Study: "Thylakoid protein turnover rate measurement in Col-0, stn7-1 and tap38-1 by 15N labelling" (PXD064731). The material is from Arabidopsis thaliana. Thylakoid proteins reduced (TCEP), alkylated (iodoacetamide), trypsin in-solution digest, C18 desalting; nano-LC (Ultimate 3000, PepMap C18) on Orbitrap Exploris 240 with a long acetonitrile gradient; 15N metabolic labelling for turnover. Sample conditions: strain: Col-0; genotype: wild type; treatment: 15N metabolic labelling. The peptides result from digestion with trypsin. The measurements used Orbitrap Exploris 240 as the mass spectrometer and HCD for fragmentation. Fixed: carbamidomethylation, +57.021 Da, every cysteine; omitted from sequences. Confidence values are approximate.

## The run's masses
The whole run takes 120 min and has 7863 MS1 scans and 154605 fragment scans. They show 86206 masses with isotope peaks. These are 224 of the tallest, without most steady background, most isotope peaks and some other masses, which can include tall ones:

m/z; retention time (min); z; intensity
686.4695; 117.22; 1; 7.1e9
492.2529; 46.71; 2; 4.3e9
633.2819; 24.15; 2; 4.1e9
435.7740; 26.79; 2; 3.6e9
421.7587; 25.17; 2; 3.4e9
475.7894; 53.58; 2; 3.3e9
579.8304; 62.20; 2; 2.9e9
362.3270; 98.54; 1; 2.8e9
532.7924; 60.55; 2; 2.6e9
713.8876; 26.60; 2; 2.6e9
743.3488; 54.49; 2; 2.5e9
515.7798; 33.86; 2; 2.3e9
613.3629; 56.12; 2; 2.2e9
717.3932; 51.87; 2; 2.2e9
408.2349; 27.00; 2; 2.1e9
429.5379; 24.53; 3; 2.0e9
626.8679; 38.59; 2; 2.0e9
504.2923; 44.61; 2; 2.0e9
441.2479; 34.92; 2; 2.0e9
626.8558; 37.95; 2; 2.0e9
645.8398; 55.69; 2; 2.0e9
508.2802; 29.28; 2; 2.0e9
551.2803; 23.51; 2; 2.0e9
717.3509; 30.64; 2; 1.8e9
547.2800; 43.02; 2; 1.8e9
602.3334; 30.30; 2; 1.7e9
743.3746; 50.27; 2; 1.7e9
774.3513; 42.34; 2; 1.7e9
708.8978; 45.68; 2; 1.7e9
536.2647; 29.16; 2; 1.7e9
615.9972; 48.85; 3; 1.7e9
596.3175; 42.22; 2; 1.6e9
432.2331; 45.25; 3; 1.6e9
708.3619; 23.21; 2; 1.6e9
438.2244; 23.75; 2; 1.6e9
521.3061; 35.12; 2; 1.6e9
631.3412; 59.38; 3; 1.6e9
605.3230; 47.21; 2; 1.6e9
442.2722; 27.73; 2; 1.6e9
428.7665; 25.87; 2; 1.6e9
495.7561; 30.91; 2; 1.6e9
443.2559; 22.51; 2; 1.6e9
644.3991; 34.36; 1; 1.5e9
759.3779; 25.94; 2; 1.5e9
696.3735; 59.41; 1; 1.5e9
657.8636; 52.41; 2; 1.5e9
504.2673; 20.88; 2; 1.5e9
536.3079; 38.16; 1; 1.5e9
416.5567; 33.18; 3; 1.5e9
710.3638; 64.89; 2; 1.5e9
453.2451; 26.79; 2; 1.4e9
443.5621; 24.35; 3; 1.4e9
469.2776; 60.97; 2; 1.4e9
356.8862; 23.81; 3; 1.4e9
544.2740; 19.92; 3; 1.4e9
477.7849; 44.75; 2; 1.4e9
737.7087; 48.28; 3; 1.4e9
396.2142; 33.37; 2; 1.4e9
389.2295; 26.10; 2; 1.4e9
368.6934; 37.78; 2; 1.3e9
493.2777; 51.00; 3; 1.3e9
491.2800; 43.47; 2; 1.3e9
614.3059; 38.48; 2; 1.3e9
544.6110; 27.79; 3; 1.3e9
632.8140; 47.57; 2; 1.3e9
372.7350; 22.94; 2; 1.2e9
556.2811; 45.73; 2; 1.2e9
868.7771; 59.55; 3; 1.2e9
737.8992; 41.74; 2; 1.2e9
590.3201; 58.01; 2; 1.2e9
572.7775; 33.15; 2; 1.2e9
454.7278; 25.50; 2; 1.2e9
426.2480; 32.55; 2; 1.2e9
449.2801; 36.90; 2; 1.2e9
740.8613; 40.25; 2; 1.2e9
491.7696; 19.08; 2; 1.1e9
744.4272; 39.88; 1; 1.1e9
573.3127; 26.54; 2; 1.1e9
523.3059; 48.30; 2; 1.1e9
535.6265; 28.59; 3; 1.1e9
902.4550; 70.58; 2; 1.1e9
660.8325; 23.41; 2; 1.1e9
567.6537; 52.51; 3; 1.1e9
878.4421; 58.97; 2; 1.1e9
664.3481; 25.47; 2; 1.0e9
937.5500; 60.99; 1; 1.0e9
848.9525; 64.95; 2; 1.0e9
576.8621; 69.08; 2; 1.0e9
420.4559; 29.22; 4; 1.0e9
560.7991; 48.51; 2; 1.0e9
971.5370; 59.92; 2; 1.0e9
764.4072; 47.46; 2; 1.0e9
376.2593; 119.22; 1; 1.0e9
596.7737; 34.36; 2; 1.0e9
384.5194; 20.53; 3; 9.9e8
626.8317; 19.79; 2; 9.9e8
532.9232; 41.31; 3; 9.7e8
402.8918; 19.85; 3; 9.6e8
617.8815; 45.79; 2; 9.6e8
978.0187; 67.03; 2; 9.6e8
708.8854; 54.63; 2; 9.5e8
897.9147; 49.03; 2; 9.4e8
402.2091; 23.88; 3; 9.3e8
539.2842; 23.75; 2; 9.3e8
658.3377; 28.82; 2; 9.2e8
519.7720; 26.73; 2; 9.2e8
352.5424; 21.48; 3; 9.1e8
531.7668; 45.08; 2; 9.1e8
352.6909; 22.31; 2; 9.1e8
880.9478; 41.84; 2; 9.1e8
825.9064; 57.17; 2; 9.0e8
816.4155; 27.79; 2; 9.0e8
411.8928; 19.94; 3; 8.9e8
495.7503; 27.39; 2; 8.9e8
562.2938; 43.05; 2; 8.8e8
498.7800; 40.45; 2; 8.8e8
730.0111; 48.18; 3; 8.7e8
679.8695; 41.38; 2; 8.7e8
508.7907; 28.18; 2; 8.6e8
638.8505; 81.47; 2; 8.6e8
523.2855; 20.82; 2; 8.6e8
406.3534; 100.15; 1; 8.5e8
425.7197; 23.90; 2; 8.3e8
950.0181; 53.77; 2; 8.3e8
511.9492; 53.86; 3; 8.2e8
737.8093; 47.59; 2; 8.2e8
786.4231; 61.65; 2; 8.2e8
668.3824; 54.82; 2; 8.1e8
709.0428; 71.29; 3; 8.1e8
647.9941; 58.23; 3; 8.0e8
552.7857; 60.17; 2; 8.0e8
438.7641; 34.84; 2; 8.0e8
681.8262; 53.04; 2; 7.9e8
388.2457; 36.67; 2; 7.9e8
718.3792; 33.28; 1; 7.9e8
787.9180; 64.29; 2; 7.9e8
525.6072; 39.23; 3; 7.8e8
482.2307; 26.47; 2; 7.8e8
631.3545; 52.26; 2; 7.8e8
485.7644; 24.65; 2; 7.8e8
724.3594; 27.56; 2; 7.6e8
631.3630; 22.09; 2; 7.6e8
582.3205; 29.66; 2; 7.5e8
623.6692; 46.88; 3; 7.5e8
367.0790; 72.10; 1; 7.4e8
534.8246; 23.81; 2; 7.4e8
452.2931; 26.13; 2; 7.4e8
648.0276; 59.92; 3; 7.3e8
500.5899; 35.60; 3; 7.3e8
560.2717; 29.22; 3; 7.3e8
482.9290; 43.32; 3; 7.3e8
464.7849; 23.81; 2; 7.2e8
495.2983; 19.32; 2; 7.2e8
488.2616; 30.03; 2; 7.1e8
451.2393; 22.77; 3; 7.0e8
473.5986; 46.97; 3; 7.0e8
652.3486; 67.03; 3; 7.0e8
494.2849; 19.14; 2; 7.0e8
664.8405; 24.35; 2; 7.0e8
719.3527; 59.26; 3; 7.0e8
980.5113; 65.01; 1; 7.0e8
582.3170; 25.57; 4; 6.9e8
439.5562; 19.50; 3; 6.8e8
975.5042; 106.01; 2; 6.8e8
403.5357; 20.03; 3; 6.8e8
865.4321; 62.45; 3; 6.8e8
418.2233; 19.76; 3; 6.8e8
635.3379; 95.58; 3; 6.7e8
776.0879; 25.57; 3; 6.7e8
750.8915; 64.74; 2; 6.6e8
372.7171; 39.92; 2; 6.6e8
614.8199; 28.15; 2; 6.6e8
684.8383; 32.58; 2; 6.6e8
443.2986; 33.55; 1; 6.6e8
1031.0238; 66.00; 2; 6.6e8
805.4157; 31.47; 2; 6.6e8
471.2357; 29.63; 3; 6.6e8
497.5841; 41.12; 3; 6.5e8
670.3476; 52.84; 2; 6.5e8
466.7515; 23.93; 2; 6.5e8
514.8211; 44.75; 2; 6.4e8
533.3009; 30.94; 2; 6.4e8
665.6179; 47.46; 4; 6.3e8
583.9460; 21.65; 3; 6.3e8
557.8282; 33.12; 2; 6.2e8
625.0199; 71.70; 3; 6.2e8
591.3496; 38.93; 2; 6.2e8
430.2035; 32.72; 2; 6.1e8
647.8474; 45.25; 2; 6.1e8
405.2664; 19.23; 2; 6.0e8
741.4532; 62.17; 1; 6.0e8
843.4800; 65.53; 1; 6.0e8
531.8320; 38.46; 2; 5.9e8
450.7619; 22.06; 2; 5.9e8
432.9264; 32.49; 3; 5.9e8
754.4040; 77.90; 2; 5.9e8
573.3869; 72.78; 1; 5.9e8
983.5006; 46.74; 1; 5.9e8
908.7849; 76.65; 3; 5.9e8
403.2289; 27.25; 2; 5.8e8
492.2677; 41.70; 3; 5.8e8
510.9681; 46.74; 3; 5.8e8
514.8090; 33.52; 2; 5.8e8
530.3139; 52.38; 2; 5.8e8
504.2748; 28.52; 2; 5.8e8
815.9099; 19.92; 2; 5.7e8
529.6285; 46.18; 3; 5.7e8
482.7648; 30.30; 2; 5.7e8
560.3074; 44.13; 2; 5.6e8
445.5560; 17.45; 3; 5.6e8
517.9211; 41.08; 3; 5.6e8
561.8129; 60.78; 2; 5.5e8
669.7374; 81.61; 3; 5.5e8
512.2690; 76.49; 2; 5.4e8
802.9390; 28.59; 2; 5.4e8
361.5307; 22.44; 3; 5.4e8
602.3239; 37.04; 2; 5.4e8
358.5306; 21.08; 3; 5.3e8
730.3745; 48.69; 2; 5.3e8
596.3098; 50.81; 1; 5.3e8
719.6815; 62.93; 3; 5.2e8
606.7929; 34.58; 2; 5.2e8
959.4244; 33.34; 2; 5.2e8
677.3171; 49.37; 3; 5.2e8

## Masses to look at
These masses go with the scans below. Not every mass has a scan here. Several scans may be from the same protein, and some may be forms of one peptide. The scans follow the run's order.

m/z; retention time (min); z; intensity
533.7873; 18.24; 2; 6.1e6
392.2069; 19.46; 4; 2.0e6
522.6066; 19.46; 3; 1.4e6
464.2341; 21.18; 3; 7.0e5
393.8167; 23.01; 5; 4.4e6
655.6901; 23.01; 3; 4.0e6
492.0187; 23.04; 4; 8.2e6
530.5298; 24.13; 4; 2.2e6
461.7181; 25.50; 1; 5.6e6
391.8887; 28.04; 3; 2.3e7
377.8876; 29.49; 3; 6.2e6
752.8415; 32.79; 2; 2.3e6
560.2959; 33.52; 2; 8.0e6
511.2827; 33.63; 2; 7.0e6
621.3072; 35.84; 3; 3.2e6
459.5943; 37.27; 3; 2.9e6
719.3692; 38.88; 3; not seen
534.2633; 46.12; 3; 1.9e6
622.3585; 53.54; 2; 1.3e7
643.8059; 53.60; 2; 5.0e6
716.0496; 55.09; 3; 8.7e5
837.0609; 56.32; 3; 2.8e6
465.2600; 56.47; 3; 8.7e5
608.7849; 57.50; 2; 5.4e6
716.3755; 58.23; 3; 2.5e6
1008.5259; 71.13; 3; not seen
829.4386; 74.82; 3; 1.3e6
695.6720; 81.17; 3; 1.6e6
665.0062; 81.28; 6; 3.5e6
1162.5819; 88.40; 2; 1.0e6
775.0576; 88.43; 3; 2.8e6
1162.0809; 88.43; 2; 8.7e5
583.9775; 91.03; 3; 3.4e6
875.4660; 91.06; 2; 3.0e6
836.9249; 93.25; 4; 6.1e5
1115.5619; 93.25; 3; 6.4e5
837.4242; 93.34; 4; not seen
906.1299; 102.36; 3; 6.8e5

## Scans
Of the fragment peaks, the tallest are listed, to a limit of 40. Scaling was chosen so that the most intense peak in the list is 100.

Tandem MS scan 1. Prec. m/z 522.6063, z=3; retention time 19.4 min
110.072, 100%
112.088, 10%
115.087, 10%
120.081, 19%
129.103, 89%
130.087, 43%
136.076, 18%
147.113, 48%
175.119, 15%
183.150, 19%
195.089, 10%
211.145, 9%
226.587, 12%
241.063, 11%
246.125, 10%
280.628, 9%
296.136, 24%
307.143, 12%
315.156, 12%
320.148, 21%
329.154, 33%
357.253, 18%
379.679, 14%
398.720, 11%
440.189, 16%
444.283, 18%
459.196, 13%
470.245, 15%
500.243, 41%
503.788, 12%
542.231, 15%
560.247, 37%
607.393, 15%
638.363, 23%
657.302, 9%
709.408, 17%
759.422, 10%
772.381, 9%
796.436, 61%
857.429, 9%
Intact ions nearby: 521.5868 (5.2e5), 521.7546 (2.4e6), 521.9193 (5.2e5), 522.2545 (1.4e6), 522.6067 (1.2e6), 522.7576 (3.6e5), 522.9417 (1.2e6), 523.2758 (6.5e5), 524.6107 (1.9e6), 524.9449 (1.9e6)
Sequences that fit:
- TGHYTPISAGHSPLK	99%
Fragment ions: 110.072 (Imm-H), 129.103 (y1-18), 130.087 (y1-17), 136.076 (Imm-Y), 147.113 (y1), 183.150 (int PI-28), 195.089 (int GH), 211.145 (int PI), 280.628 (b5^2), 296.136 (b3), 320.148 (b6-18^2), 329.154 (b6^2), 357.253 (y3), 398.720 (y8^2), 444.283 (y4), 459.196 (b4), 503.788 (y10^2), 542.231 (b5-18), 560.247 (b5), 638.363 (y6), 657.302 (b6), 709.408 (y7), 796.436 (y8)

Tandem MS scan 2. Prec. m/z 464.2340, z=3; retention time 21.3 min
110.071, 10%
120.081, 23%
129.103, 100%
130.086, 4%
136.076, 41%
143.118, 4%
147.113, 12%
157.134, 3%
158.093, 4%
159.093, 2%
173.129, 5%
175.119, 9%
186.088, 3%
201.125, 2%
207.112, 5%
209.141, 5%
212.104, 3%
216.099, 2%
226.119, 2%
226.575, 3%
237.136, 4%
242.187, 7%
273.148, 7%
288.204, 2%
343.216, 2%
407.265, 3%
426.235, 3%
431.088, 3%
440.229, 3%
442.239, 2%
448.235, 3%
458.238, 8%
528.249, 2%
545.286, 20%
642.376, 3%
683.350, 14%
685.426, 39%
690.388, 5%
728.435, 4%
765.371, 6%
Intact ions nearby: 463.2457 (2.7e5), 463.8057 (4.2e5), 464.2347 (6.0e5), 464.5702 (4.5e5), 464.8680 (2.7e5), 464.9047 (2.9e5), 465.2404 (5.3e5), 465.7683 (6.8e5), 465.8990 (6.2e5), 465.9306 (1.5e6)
Sequences that fit:
- RAETPAGYPCIR	99%
Fragment ions: 136.076 (Imm-Y), 158.093 (y1-17), 175.119 (y1), 226.119 (int PAG), 273.148 (y4^2), 288.204 (y2), 440.229 (b4-18), 448.235 (y3), 458.238 (b4), 545.286 (y4), 683.350 (b7), 765.371 (y6)

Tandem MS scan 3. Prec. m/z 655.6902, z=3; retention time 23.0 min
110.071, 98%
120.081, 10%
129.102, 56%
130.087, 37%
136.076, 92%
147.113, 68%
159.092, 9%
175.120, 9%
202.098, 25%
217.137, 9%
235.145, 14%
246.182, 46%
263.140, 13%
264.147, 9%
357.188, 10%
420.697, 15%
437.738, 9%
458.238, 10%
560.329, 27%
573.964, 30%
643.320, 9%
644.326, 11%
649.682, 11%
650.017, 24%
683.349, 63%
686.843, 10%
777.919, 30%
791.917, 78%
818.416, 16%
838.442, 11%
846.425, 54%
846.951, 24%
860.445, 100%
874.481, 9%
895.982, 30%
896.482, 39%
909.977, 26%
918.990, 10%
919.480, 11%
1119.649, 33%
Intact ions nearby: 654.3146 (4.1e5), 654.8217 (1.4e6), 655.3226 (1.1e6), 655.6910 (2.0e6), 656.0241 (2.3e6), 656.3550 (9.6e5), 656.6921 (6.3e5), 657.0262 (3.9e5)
Compared with scan 2, the neutral mass is about 574.37 Da heavier. Shared peaks include that scan's b4 and b7. Moved by the same mass, divided by the ion's charge: scan 2's y4 to 1119.649 (y9 here), y4^2 to 560.329 (y9^2 here).
Sequences that fit:
- RAETPAGYPCIRPIHVK	99%
Fragment ions: 110.071 (Imm-H), 129.102 (y1-18), 130.087 (y1-17), 136.076 (Imm-Y), 147.113 (y1), 246.182 (y2), 357.188 (b3), 458.238 (b4), 560.329 (y9^2), 649.682 (prec-18^3), 650.017 (prec-17^3), 683.349 (b7), 686.843 (b12^2), 791.917 (b14^2), 860.445 (b15^2), 895.982 (y16-18^2), 896.482 (y16-18^2 13C), 909.977 (b16^2), 1119.649 (y9)

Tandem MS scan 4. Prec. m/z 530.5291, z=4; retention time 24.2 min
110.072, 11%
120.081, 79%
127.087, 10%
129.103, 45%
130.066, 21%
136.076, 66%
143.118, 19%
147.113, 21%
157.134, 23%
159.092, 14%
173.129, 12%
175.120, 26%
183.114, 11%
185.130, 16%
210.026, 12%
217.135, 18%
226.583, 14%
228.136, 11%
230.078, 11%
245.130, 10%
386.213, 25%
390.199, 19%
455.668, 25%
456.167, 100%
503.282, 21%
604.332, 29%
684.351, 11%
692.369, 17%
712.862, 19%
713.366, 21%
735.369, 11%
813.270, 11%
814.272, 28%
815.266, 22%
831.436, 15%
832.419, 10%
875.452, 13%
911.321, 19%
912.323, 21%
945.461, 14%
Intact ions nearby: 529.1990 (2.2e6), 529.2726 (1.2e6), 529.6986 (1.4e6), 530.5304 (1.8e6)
Sequences that fit:
- KKETVQKPWEEMTLNEK picked at isotope +1	90%
Fragment ions: 129.103 (b2^2), 147.113 (y1), 159.092 (Imm-W), 390.199 (y3), 503.282 (y4), 604.332 (y5), 692.369 (b11^2), 735.369 (y6)

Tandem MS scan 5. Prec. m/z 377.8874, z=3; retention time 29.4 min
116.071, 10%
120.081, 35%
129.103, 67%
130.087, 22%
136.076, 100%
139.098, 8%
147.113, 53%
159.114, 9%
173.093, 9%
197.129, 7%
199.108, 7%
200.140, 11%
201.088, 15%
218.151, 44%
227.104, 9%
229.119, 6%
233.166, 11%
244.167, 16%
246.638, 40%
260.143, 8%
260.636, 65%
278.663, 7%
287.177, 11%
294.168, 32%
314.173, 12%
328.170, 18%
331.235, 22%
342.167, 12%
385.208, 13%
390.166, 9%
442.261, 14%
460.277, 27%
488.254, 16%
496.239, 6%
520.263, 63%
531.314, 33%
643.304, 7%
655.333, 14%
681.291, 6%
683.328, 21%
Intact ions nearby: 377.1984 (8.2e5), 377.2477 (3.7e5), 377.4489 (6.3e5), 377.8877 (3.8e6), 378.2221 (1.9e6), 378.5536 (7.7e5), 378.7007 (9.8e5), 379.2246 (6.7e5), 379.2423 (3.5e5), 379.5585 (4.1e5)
Sequences that fit:
- MKVEIAELAK	99%
Fragment ions: 129.103 (y1-18), 130.087 (y1-17), 147.113 (y1), 200.140 (y2-18), 218.151 (y2), 260.143 (b2), 314.173 (int EIA), 331.235 (y3), 385.208 (int AELA), 460.277 (y4), 488.254 (b4), 531.314 (y5)

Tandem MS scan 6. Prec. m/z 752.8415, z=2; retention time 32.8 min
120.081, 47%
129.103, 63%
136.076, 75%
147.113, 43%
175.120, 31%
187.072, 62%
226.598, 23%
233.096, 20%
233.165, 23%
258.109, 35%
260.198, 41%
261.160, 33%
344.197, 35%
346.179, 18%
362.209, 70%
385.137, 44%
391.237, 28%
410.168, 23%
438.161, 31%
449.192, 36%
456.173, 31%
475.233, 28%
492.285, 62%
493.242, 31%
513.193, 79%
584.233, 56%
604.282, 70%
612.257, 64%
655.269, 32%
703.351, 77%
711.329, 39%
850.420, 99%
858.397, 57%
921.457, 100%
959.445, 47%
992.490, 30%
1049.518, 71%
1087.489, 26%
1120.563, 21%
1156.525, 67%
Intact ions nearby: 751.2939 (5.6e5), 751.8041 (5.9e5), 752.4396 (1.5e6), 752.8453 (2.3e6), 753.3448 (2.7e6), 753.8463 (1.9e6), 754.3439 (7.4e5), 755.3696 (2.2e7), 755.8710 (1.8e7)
Sequences that fit:
- [Gln->pyro-Glu]-QSGEAGAAFVNSGGNR	99%
Fragment ions: 120.081 (Imm-F), 175.120 (y1), 187.072 (int GE), 258.109 (int GEA), 385.137 (b4), 438.161 (b5-18), 456.173 (b5), 513.193 (b6), 584.233 (b7), 604.282 (y6), 655.269 (b8), 703.351 (y7), 850.420 (y8), 921.457 (y9), 992.490 (y10), 1049.518 (y11), 1120.563 (y12)

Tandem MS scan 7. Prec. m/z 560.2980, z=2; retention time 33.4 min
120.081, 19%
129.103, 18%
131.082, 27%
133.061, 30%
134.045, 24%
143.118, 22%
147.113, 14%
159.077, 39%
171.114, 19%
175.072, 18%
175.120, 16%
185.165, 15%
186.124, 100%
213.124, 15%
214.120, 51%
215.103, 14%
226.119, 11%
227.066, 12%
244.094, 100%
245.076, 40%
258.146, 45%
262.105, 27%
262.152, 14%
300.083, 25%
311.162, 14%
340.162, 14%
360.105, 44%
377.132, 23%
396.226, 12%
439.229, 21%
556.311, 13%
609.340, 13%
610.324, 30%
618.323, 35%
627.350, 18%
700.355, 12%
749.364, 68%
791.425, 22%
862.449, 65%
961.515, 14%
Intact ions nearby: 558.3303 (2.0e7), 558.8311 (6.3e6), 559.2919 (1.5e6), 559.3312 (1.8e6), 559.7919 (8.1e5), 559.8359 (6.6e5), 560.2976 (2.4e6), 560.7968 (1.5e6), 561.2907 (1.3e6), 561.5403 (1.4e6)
Sequences that fit:
- SAVLMNLESR	99%
Fragment ions: 131.082 (a2), 159.077 (b2), 175.120 (y1), 258.146 (b3), 262.152 (y2), 618.323 (y5), 749.364 (y6), 862.449 (y7), 961.515 (y8)

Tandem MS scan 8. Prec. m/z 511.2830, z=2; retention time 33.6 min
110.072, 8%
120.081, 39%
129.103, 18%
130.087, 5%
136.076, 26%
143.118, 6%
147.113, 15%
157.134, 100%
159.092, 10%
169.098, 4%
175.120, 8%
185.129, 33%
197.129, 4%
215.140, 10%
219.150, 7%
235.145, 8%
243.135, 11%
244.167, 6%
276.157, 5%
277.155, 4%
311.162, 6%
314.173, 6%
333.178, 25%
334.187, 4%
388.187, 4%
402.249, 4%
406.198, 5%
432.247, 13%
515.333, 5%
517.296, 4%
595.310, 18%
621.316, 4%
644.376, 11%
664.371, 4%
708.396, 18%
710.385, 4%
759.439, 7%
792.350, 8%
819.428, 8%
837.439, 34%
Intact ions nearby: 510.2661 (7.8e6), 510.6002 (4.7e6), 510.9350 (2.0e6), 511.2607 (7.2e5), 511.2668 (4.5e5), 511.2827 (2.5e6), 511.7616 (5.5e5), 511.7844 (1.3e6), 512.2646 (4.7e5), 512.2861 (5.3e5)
Sequences that fit:
- ALELYVGEK	99%
Fragment ions: 129.103 (y1-18), 130.087 (y1-17), 136.076 (Imm-Y), 147.113 (y1), 157.134 (a2), 185.129 (b2), 215.140 (int LE-28), 243.135 (int LE), 276.157 (y2), 277.155 (int LY), 314.173 (b3), 333.178 (y3), 388.187 (int ELY-18), 406.198 (int ELY), 432.247 (y4), 595.310 (y5), 708.396 (y6), 819.428 (y7-18), 837.439 (y7)

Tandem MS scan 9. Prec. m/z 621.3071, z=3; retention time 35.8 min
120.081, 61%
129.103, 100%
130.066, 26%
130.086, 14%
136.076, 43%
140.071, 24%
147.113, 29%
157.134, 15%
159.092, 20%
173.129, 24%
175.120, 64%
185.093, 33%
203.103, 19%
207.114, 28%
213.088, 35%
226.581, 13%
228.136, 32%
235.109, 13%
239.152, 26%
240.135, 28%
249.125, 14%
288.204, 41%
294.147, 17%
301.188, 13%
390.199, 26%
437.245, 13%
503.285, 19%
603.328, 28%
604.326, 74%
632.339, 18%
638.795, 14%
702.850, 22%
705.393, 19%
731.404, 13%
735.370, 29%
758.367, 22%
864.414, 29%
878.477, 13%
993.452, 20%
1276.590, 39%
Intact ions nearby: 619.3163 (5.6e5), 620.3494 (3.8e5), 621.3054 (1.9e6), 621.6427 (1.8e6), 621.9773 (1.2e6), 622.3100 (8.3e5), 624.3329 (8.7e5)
Sequences that fit:
- ETVQKPWEEMTLNEK	99%
Fragment ions: 129.103 (y1-18), 130.066 (y2-17^2), 130.086 (y1-17), 147.113 (y1), 159.092 (Imm-W), 203.103 (a2), 213.088 (b2-18), 390.199 (y3), 503.285 (y4), 604.326 (y5), 638.795 (y10^2), 702.850 (y11^2), 735.370 (y6), 758.367 (y12-17^2), 864.414 (y7), 993.452 (y8), 1276.590 (y10)

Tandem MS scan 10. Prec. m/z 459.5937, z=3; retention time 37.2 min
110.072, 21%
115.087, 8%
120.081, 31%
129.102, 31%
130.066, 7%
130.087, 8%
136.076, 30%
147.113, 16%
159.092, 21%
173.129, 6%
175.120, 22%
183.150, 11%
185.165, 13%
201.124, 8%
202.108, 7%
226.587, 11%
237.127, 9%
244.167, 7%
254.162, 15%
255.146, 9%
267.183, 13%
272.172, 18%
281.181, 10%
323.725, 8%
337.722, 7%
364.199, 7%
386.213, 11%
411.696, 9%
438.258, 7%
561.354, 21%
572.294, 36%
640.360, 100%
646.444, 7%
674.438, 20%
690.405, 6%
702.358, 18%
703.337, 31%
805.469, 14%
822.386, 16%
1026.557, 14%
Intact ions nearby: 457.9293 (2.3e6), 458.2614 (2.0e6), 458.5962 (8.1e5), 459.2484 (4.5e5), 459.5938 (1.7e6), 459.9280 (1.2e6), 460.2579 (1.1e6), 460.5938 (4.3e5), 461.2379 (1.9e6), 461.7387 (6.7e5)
Sequences that fit:
- PPRPLIMWNPR	99%
Fragment ions: 159.092 (Imm-W), 175.120 (y1), 254.162 (y2-18), 255.146 (y2-17), 272.172 (y2), 281.181 (b5^2), 337.722 (b6^2), 386.213 (y3), 561.354 (b5), 572.294 (y4), 640.360 (y10^2), 646.444 (a6), 674.438 (b6), 703.337 (y5), 805.469 (b7), 1026.557 (y8)

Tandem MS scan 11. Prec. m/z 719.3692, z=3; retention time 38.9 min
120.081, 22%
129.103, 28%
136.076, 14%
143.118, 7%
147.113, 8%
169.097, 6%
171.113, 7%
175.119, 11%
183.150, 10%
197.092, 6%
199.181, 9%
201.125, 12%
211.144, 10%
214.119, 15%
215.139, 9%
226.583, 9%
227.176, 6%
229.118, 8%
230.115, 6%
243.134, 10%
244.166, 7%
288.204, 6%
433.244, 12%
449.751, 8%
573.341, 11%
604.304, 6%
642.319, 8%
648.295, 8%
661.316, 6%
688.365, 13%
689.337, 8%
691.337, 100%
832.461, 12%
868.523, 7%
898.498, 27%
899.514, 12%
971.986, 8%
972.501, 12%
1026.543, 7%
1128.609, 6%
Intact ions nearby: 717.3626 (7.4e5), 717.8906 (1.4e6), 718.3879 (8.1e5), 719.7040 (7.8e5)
Sequences that fit:
- VNSGGDEEKITQPLDGVEIR	90%
Fragment ions: 175.119 (y1), 197.092 (b2-17), 214.119 (b2), 288.204 (y2), 449.751 (y8^2), 573.341 (y5), 688.365 (y6), 898.498 (y8), 971.986 (y18^2), 1026.543 (y9)

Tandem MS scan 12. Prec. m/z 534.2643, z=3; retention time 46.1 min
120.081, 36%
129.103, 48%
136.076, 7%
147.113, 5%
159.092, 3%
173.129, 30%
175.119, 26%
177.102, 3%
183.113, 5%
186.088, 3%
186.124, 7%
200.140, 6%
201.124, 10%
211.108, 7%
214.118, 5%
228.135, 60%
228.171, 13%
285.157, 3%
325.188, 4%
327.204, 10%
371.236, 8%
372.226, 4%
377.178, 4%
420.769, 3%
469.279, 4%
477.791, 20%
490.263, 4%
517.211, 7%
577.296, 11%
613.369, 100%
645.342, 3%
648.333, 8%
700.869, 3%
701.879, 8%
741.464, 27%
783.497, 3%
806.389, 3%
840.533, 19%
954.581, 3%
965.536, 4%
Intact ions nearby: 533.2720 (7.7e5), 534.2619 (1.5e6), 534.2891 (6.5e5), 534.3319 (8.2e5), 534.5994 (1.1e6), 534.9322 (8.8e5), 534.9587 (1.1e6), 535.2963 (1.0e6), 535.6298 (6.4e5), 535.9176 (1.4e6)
Sequences that fit:
- WKDATFGFASLSDR	90%
Fragment ions: 120.081 (Imm-F), 159.092 (Imm-W), 175.119 (y1), 377.178 (y3), 490.263 (y4), 577.296 (y5), 648.333 (y6), 806.389 (b7)

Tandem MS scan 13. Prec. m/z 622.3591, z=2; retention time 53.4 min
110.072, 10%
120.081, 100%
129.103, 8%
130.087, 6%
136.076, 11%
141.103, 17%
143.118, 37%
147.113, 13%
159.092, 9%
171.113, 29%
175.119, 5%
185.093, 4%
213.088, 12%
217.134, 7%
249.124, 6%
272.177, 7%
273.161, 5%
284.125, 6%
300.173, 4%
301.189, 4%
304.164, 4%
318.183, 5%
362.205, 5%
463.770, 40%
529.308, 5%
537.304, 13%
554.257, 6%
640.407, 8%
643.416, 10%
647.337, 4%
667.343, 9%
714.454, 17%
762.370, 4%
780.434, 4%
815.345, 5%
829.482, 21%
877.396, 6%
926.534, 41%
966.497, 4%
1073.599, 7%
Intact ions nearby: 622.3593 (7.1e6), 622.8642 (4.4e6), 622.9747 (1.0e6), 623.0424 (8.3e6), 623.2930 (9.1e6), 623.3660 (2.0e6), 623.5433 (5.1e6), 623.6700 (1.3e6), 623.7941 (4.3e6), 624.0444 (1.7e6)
Sequences that fit:
- AVFPDAGAAALLK	99%
Fragment ions: 120.081 (Imm-F), 129.103 (y1-18), 130.087 (y1-17), 143.118 (a2), 147.113 (y1), 171.113 (b2), 185.093 (int PD-28), 213.088 (int PD), 284.125 (int PDA), 300.173 (b3-18), 318.183 (b3), 463.770 (y10^2), 537.304 (y11^2), 643.416 (y7), 714.454 (y8), 829.482 (y9), 926.534 (y10), 1073.599 (y11)

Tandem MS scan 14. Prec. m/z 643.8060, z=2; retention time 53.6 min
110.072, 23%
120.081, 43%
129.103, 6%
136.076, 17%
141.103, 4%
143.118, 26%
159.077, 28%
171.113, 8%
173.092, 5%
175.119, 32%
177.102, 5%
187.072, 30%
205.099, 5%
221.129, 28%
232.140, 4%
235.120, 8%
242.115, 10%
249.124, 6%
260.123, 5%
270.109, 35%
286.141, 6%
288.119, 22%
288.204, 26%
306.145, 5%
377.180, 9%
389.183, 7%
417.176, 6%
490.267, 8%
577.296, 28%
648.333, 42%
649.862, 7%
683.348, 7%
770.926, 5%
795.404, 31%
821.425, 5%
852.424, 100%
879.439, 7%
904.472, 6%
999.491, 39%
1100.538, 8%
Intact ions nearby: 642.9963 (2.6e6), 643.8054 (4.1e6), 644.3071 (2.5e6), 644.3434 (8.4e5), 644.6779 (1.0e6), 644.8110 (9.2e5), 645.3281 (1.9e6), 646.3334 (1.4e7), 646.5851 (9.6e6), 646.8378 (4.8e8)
Relative to scan 12, this peptide measures about 314.17 Da lighter. Shared peaks include scan 12's y1, y3, y4, y5 and y6.
Sequences that fit:
- DATFGFASLSDR	99%
Fragment ions: 120.081 (Imm-F), 159.077 (a2), 173.092 (int AT), 175.119 (y1), 177.102 (int FG-28), 187.072 (b2), 205.099 (int FG), 221.129 (int TF-28), 249.124 (int TF), 260.123 (a3), 270.109 (b3-18), 288.119 (b3), 306.145 (int TFG), 377.180 (y3), 417.176 (b4-18), 490.267 (y4), 577.296 (y5), 648.333 (y6), 795.404 (y7), 852.424 (y8), 999.491 (y9), 1100.538 (y10)

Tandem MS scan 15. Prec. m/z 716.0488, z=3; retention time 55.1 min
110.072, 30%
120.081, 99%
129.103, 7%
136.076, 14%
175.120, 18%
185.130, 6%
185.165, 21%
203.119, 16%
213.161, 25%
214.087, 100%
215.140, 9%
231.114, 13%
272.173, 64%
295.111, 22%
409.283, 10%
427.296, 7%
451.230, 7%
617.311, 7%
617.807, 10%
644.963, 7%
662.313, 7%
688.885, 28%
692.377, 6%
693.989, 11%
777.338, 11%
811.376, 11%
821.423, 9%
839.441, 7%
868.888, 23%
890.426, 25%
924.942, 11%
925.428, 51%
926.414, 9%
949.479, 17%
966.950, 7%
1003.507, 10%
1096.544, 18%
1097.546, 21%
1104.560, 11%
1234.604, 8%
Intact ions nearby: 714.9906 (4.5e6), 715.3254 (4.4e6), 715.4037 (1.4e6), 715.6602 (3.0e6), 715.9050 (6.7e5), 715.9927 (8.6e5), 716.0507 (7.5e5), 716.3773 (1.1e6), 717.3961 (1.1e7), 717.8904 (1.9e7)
Sequences that fit:
- IANGLADDPPRPLIMWNPR	90%
Fragment ions: 175.120 (y1), 185.130 (b2), 272.173 (y2), 688.885 (y11^2), 839.441 (y14^2)
Likely also present: FM[Oxidation]LDEEEHFQEQLFER, charge 3, m/z 714.99; its peaks: 295.111 (b2), 451.230 (y3), 692.377 (y5), 821.423 (y6), 949.479 (y7), 1096.544 (y8)

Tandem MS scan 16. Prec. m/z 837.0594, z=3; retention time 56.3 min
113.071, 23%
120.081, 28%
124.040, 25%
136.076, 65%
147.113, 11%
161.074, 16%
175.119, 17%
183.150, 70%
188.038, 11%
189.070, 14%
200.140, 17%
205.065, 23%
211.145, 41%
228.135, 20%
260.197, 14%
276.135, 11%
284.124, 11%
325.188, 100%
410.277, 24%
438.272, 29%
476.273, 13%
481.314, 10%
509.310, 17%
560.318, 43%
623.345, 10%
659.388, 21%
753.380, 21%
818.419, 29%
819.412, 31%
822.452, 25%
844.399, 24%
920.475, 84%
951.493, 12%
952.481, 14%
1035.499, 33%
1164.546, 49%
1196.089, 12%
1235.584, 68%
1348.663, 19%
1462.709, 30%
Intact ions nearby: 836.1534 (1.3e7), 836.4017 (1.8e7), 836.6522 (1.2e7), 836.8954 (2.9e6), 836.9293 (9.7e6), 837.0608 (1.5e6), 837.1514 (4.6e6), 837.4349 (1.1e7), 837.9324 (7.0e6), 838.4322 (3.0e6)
Sequences that fit:
- [Gln->pyro-Glu]-QHTGGEATHFAVAFEVPGWNNEK	60%
- none of these	40%
Fragment ions: 120.081 (Imm-F), 147.113 (y1), 844.399 (y7)
Likely also present: GM[Oxidation]VDSVFQAPMGTGTHHAVLSSYEYVSQGLR, charge 4, m/z 835.90; its peaks: 175.119 (y1), 205.065 (b2), 560.318 (y5), 659.388 (y6), 822.452 (y7), 951.493 (y8)

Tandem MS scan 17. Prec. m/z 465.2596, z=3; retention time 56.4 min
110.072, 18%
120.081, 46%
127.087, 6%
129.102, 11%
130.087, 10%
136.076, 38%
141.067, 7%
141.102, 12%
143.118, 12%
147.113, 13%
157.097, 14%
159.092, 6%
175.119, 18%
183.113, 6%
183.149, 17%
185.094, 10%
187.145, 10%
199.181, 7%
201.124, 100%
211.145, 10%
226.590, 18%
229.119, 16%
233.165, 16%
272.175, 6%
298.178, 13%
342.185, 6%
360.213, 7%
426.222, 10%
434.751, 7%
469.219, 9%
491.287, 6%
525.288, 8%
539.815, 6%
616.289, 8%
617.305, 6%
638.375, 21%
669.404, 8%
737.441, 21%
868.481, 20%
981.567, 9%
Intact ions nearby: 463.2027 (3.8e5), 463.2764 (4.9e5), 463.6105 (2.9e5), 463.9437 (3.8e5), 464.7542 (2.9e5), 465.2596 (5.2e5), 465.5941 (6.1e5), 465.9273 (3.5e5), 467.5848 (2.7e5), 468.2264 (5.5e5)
Sequences that fit:
- DISPLMVLVHNR	99%
Fragment ions: 110.072 (Imm-H), 157.097 (int SP-28), 175.119 (y1), 183.149 (int PL-28), 185.094 (int SP), 201.124 (a2), 211.145 (int PL), 229.119 (b2), 298.178 (int ISP), 342.185 (int PLM), 360.213 (y9^3), 426.222 (y3), 434.751 (y7^2), 491.287 (y8^2), 525.288 (y4), 539.815 (y9^2), 638.375 (y5), 737.441 (y6), 868.481 (y7), 981.567 (y8)

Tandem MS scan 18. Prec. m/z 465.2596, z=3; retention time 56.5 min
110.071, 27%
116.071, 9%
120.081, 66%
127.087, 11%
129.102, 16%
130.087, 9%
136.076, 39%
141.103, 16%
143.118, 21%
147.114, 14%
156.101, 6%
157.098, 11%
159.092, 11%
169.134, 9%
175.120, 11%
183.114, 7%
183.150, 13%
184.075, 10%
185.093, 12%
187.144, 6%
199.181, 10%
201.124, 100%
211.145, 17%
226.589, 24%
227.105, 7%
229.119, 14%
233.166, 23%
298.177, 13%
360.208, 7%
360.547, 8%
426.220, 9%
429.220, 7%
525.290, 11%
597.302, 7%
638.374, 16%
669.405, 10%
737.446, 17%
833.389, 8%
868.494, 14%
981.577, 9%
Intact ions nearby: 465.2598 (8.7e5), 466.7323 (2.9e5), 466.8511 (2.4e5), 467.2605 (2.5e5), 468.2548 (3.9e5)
The same precursor as scan 17 and at about the same time. Recurring here: scan 17's b2, y1, y3, y4, y5, y6, y7 and y8.
Sequences that fit:
- DISPLMVLVHNR	99%
Fragment ions: 110.071 (Imm-H), 175.120 (y1), 201.124 (a2), 229.119 (b2), 298.177 (int ISP), 426.220 (y3), 429.220 (int SPLM), 525.290 (y4), 638.374 (y5), 737.446 (y6), 868.494 (y7), 981.577 (y8)

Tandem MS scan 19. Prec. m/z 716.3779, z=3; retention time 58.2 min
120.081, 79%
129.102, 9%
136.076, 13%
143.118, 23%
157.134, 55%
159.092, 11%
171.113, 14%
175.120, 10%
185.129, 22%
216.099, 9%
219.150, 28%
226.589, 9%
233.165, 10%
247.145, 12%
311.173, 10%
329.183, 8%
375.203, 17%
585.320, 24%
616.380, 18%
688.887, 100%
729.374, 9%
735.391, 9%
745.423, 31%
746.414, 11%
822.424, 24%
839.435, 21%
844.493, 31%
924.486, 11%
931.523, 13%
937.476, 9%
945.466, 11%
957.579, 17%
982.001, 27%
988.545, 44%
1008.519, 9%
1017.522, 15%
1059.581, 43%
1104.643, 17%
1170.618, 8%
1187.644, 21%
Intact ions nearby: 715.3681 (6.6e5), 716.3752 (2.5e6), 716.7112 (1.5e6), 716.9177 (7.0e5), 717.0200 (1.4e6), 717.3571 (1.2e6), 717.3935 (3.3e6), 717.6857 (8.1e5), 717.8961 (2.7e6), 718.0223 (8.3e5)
Relative to scan 15, this peptide measures about 0.99 Da heavier. Recurring here: scan 15's b2, y1, y11^2 and y14^2.
Sequences that fit:
- IAN[Deamidated]GLADDPPRPLIMWNPR	90%
Fragment ions: 157.134 (a2), 159.092 (Imm-W), 175.120 (y1), 185.129 (b2), 688.887 (y11^2), 839.435 (y14^2), 924.486 (y16^2), 982.001 (y17^2), 1008.519 (y18-18^2), 1017.522 (y18^2)

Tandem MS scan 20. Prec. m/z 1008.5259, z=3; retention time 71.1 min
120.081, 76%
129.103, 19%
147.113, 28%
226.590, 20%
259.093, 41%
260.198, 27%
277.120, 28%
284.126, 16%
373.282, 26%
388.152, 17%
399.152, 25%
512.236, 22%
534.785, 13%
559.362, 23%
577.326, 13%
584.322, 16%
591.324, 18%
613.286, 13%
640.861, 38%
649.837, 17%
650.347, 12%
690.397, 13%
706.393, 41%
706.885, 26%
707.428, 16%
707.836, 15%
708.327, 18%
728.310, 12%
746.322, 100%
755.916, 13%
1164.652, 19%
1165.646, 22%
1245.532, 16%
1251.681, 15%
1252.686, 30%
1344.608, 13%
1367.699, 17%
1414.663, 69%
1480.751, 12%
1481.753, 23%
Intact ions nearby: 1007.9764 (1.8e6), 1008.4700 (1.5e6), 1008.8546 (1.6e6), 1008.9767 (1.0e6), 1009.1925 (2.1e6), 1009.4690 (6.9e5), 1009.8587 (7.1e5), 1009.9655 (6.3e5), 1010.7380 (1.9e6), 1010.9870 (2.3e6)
Sequences that fit:
- KPVEKEDEIIVMVVPDYQMLEYVEK	90%
Fragment ions: 129.103 (y1-18), 147.113 (y1), 534.785 (b9^2), 591.324 (b10^2), 640.861 (b11^2), 707.836 (y11^2), 755.916 (b13^2), 1414.663 (y11)

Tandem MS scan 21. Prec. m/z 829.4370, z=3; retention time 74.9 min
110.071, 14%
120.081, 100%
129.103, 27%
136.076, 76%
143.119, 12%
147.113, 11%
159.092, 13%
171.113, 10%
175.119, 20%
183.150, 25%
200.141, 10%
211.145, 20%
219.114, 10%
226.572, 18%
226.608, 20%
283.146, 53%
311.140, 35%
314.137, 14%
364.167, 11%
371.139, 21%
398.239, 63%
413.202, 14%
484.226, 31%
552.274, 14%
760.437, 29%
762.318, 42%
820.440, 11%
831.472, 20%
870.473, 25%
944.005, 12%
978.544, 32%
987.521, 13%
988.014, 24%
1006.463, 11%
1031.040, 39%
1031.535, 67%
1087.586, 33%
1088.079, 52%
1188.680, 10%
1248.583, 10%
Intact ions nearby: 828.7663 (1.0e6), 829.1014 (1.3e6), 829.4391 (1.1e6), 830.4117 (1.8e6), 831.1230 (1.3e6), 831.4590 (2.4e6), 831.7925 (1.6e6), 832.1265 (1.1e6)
Sequences that fit:
- YFLSSFTTVYSMRPLAAGAVFR picked at isotope +2	90%
Fragment ions: 120.081 (Imm-F), 136.076 (Imm-Y), 175.119 (y1), 283.146 (a2), 311.140 (b2), 870.473 (y16^2), 944.005 (y17^2), 987.521 (y18^2), 988.014 (y18^2 13C), 1031.040 (y19^2), 1031.535 (y19^2 13C), 1087.586 (y20^2), 1088.079 (y20^2 13C), 1188.680 (y11)

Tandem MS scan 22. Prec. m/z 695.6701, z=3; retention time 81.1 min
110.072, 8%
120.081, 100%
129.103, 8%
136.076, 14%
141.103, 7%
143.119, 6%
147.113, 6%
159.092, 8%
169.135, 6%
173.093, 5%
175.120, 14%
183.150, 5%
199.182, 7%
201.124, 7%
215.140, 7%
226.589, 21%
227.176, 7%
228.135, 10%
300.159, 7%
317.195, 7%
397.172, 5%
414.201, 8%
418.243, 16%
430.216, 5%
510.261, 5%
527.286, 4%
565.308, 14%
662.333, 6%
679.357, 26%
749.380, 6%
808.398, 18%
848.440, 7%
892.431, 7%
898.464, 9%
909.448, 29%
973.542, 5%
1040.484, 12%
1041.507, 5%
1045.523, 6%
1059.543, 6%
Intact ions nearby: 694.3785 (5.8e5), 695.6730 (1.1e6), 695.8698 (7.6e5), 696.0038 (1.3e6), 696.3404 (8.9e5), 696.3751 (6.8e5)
Sequences that fit:
- LNGELLEEFMTENFTAAR	99%
Fragment ions: 120.081 (Imm-F), 173.093 (int TA), 175.120 (y1), 199.182 (int LL-28), 227.176 (int LL), 228.135 (b2), 300.159 (int GEL), 317.195 (y3), 397.172 (b4-17), 414.201 (b4), 418.243 (y4), 510.261 (b5-17), 527.286 (b5), 565.308 (y5), 662.333 (y6-17), 679.357 (y6), 808.398 (y7), 898.464 (b8), 909.448 (y8), 1040.484 (y9), 1045.523 (b9)

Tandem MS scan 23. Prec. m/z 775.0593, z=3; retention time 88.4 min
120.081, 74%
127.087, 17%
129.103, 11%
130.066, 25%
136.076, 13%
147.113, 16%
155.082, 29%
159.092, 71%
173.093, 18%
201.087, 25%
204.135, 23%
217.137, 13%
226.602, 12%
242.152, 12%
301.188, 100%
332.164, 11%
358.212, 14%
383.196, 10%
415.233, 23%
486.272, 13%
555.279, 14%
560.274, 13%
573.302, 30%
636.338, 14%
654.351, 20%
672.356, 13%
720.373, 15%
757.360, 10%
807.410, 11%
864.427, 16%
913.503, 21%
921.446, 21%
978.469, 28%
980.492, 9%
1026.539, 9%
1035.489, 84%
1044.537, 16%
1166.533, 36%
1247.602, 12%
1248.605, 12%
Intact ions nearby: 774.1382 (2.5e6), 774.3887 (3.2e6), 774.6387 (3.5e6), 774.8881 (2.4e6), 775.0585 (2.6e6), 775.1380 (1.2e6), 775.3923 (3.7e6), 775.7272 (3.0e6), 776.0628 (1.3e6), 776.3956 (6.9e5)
Sequences that fit:
- EAVTATVLQMLMGGGGSFSAGGPGK	99%
Fragment ions: 120.081 (Imm-F), 127.087 (int GP-28), 129.103 (y1-18), 147.113 (y1), 155.082 (int GP), 173.093 (a2), 201.087 (b2), 204.135 (y2), 242.152 (int LQ), 301.188 (y3), 358.212 (y4), 383.196 (b4-18), 415.233 (y5), 486.272 (y6), 555.279 (b6-18), 573.302 (y7), 654.351 (b7-18), 672.356 (b7), 720.373 (y8), 807.410 (y9), 864.427 (y10), 913.503 (b9), 921.446 (y11), 978.469 (y12), 1026.539 (b10-18), 1035.489 (y13), 1044.537 (b10), 1166.533 (y14)

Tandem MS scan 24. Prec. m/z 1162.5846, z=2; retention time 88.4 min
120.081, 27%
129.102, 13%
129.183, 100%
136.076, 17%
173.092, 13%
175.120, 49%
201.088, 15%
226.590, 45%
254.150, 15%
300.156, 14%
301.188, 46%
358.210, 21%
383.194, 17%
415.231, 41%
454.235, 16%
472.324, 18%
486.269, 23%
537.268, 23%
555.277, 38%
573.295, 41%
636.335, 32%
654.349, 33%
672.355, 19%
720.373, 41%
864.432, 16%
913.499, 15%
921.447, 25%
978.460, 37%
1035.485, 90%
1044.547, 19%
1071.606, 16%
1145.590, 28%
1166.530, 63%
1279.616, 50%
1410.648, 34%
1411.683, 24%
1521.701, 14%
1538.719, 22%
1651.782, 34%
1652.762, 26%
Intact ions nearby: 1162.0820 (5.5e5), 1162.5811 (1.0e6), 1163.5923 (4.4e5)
Sequences that fit:
- EAVTATVLQMLMGGGGSFSAGGPGK picked at isotope +1	99%
Fragment ions: 120.081 (Imm-F), 129.102 (y1-18), 173.092 (a2), 201.088 (b2), 300.156 (b3), 301.188 (y3), 358.210 (y4), 383.194 (b4-18), 415.231 (y5), 454.235 (b5-18), 486.269 (y6), 555.277 (b6-18), 573.295 (b6), 654.349 (b7-18), 672.355 (b7), 720.373 (y8), 864.432 (y10), 913.499 (b9), 921.447 (y11), 978.460 (y12), 1035.485 (y13), 1044.547 (b10), 1166.530 (y14), 1279.616 (y15), 1410.648 (y16), 1521.701 (y17-17), 1538.719 (y17), 1651.782 (y18)

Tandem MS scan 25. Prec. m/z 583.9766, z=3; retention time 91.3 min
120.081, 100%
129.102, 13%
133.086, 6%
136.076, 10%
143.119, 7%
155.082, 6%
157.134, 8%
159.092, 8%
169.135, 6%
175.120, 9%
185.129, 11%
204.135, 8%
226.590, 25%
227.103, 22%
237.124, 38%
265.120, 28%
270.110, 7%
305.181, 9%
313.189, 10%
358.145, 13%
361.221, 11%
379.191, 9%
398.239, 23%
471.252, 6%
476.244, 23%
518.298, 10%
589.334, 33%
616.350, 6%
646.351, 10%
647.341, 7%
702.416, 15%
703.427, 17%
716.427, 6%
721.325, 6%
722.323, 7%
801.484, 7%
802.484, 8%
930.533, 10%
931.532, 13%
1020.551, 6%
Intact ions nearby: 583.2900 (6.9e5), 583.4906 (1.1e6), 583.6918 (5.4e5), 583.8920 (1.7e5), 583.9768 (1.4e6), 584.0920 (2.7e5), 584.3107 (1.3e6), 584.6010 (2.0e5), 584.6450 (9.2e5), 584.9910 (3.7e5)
Sequences that fit:
- TYVPEMVEVLIDSVR	99%
Fragment ions: 136.076 (Imm-Y), 175.120 (y1), 237.124 (a2), 265.120 (b2), 358.145 (int PEM), 361.221 (y3), 476.244 (y4), 589.334 (y5), 702.416 (y6), 721.325 (b6), 801.484 (y7), 930.533 (y8)
Likely also present: LAMVGFLGFAVQAAATGK, charge 3, m/z 584.66; its peaks: 185.129 (b2), 204.135 (y2), 305.181 (y3), 518.298 (y6), 646.351 (y7), 1020.551 (y11)

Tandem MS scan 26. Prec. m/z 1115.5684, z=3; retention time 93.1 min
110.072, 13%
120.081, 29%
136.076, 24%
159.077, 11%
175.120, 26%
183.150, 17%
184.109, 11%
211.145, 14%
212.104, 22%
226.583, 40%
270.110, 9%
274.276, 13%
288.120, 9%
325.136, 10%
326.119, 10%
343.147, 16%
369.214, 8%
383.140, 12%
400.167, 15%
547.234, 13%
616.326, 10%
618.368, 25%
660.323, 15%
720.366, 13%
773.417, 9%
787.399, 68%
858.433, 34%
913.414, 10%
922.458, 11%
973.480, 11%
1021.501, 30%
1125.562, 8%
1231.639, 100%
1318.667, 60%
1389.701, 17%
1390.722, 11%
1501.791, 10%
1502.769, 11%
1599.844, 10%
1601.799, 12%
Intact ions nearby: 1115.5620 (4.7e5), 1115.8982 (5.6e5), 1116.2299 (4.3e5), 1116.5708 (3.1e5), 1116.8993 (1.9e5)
Sequences that fit:
- NPMGFLLEAIHSAGYSGPLASPLYAPESALDR	99%
Fragment ions: 110.072 (Imm-H), 120.081 (Imm-F), 136.076 (Imm-Y), 159.077 (int SA), 175.120 (y1), 183.150 (int PL-28), 184.109 (a2), 211.145 (int PL), 212.104 (b2), 270.110 (int ESA-18), 288.120 (int ESA), 325.136 (b3-18), 326.119 (b3-17), 343.147 (b3), 369.214 (int PLAS), 383.140 (b4-17), 400.167 (b4), 547.234 (b5), 616.326 (y11^2), 660.323 (b6), 773.417 (b7), 787.399 (y7), 858.433 (y8), 973.480 (b9), 1021.501 (y9), 1231.639 (y11), 1318.667 (y12), 1389.701 (y13), 1390.722 (y27-18^2), 1501.791 (y29^2), 1502.769 (y14), 1599.844 (y15), 1601.799 (b15)

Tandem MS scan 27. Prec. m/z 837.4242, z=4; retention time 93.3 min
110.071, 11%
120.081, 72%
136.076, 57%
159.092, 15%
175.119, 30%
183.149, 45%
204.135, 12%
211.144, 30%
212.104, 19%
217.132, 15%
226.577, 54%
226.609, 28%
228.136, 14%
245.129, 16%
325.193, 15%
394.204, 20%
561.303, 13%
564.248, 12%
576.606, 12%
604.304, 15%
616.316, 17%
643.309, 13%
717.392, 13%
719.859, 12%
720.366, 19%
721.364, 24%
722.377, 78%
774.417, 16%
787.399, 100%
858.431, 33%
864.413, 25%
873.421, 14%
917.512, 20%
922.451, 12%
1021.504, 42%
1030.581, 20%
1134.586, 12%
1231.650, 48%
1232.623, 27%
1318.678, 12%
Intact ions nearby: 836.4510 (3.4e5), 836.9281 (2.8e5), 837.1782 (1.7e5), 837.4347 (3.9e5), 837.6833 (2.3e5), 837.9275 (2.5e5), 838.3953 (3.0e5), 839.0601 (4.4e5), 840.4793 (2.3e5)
Sequences that fit:
- NPMGFLLEAIHSAGYSGPLASPLYAPESALDR picked at isotope +2	90%
Fragment ions: 110.071 (Imm-H), 120.081 (Imm-F), 136.076 (Imm-Y), 175.119 (y1), 183.149 (int PL-28), 211.144 (int PL), 212.104 (b2), 394.204 (y7^2), 561.303 (y5), 616.316 (y11^2), 719.859 (b14^2), 720.366 (b14^2 13C), 787.399 (y7), 858.431 (y8), 864.413 (b17-18^2), 873.421 (b17^2), 1021.504 (y9), 1134.586 (y10), 1231.650 (y11), 1318.678 (y12)

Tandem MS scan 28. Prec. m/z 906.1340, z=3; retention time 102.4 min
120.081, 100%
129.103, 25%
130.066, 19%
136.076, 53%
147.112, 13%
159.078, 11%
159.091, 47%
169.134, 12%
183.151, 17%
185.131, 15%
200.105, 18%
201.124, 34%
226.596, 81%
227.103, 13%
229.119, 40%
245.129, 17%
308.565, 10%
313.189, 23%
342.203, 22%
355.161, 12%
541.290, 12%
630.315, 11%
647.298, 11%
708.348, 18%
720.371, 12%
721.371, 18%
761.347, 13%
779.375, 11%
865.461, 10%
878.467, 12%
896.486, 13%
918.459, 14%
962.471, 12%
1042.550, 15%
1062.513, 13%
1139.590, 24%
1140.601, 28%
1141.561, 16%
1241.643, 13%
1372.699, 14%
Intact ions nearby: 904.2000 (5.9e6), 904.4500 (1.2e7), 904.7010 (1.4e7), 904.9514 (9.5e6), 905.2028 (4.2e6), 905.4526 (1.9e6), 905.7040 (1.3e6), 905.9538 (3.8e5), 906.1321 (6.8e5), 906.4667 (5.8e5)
Sequences that fit: not identified

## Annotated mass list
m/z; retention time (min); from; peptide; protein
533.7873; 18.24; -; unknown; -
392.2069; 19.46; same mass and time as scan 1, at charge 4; TGHYTPISAGHSPLK; CBF5
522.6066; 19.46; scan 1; TGHYTPISAGHSPLK; CBF5
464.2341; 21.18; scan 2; RAETPAGYPCIR; GLP1
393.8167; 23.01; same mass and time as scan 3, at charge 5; RAETPAGYPCIRPIHVK; GLP1
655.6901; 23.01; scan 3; RAETPAGYPCIRPIHVK; GLP1
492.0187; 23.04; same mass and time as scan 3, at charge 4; RAETPAGYPCIRPIHVK; GLP1
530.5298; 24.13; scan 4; KKETVQKPWEEMTLNEK picked at isotope +1; Transmembrane protein (Q8LDU3)
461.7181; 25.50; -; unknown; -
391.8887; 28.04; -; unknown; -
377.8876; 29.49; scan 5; MKVEIAELAK; MPPalpha1
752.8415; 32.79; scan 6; [Gln->pyro-Glu]-QSGEAGAAFVNSGGNR; DUF1995 domain protein, putative (DUF1995) (Q94K68)
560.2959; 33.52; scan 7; SAVLMNLESR; MPPalpha1
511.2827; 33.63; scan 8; ALELYVGEK; Transmembrane protein (Q8LDU3)
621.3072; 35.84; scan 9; ETVQKPWEEMTLNEK; Transmembrane protein (Q8LDU3)
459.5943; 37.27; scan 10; PPRPLIMWNPR; DUF1995 domain protein, putative (DUF1995) (Q94K68)
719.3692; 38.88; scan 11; VNSGGDEEKITQPLDGVEIR; Transmembrane protein (Q8LDU3)
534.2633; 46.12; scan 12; WKDATFGFASLSDR; DUF1995 domain protein, putative (DUF1995) (Q94K68)
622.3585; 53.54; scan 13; AVFPDAGAAALLK; DUF1995 domain protein, putative (DUF1995) (Q94K68)
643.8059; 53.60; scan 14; DATFGFASLSDR; DUF1995 domain protein, putative (DUF1995) (Q94K68)
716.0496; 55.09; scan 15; IANGLADDPPRPLIMWNPR; DUF1995 domain protein, putative (DUF1995) (Q94K68)
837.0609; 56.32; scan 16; [Gln->pyro-Glu]-QHTGGEATHFAVAFEVPGWNNEK (uncertain); MPPalpha1, if the peptide is right
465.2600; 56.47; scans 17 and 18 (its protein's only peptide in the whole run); DISPLMVLVHNR; MRL7L (rests on one peptide)
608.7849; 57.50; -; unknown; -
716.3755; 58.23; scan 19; IAN[Deamidated]GLADDPPRPLIMWNPR; DUF1995 domain protein, putative (DUF1995) (Q94K68)
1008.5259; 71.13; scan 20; KPVEKEDEIIVMVVPDYQMLEYVEK; DUF1995 domain protein, putative (DUF1995) (Q94K68)
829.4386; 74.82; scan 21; YFLSSFTTVYSMRPLAAGAVFR picked at isotope +2; DUF1995 domain protein, putative (DUF1995) (Q94K68)
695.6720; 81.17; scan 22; LNGELLEEFMTENFTAAR; MPPalpha1
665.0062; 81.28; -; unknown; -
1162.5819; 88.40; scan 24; EAVTATVLQMLMGGGGSFSAGGPGK picked at isotope +1; MPPalpha1
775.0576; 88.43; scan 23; EAVTATVLQMLMGGGGSFSAGGPGK; MPPalpha1
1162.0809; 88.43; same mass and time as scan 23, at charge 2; EAVTATVLQMLMGGGGSFSAGGPGK; MPPalpha1
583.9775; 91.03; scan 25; TYVPEMVEVLIDSVR; MPPalpha1 (or a close relative)
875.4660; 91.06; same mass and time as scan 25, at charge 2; TYVPEMVEVLIDSVR; MPPalpha1 (or a close relative)
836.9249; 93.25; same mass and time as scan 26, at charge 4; NPMGFLLEAIHSAGYSGPLASPLYAPESALDR; MPPalpha1
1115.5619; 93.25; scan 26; NPMGFLLEAIHSAGYSGPLASPLYAPESALDR; MPPalpha1
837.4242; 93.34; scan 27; NPMGFLLEAIHSAGYSGPLASPLYAPESALDR picked at isotope +2; MPPalpha1
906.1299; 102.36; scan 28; unknown; -

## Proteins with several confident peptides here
- Scans 2 and 3: 2 peptides of Germin-like protein subfamily 3 member 1 (GLP1, P94040). These scans cover residues 29-45 of its 208 residues.
- Scans 4, 8, 9 and 11: 4 peptides of Transmembrane protein (Q8LDU3). These scans cover residues 41-60 and 84-109 of its 158 residues.
- Scans 5, 7, 22, 23, 24, 25, 26 and 27: 6 peptides of Probable mitochondrial-processing peptidase subunit alpha-1, mitochondrial (MPPalpha1, Q9ZU25). These scans cover residues 168-182, 198-257, 324-348 and 425-434 of its 503 residues. 1 of the peptides could also come from a close relative. Scan 16 may belong here too.
- Scans 6, 10, 12, 13, 14, 15, 19, 20 and 21: 8 peptides of DUF1995 domain protein, putative (DUF1995) (At5g27560, Q94K68). These scans cover residues 102-117, 161-173, 176-233 and 251-272 of its 341 residues.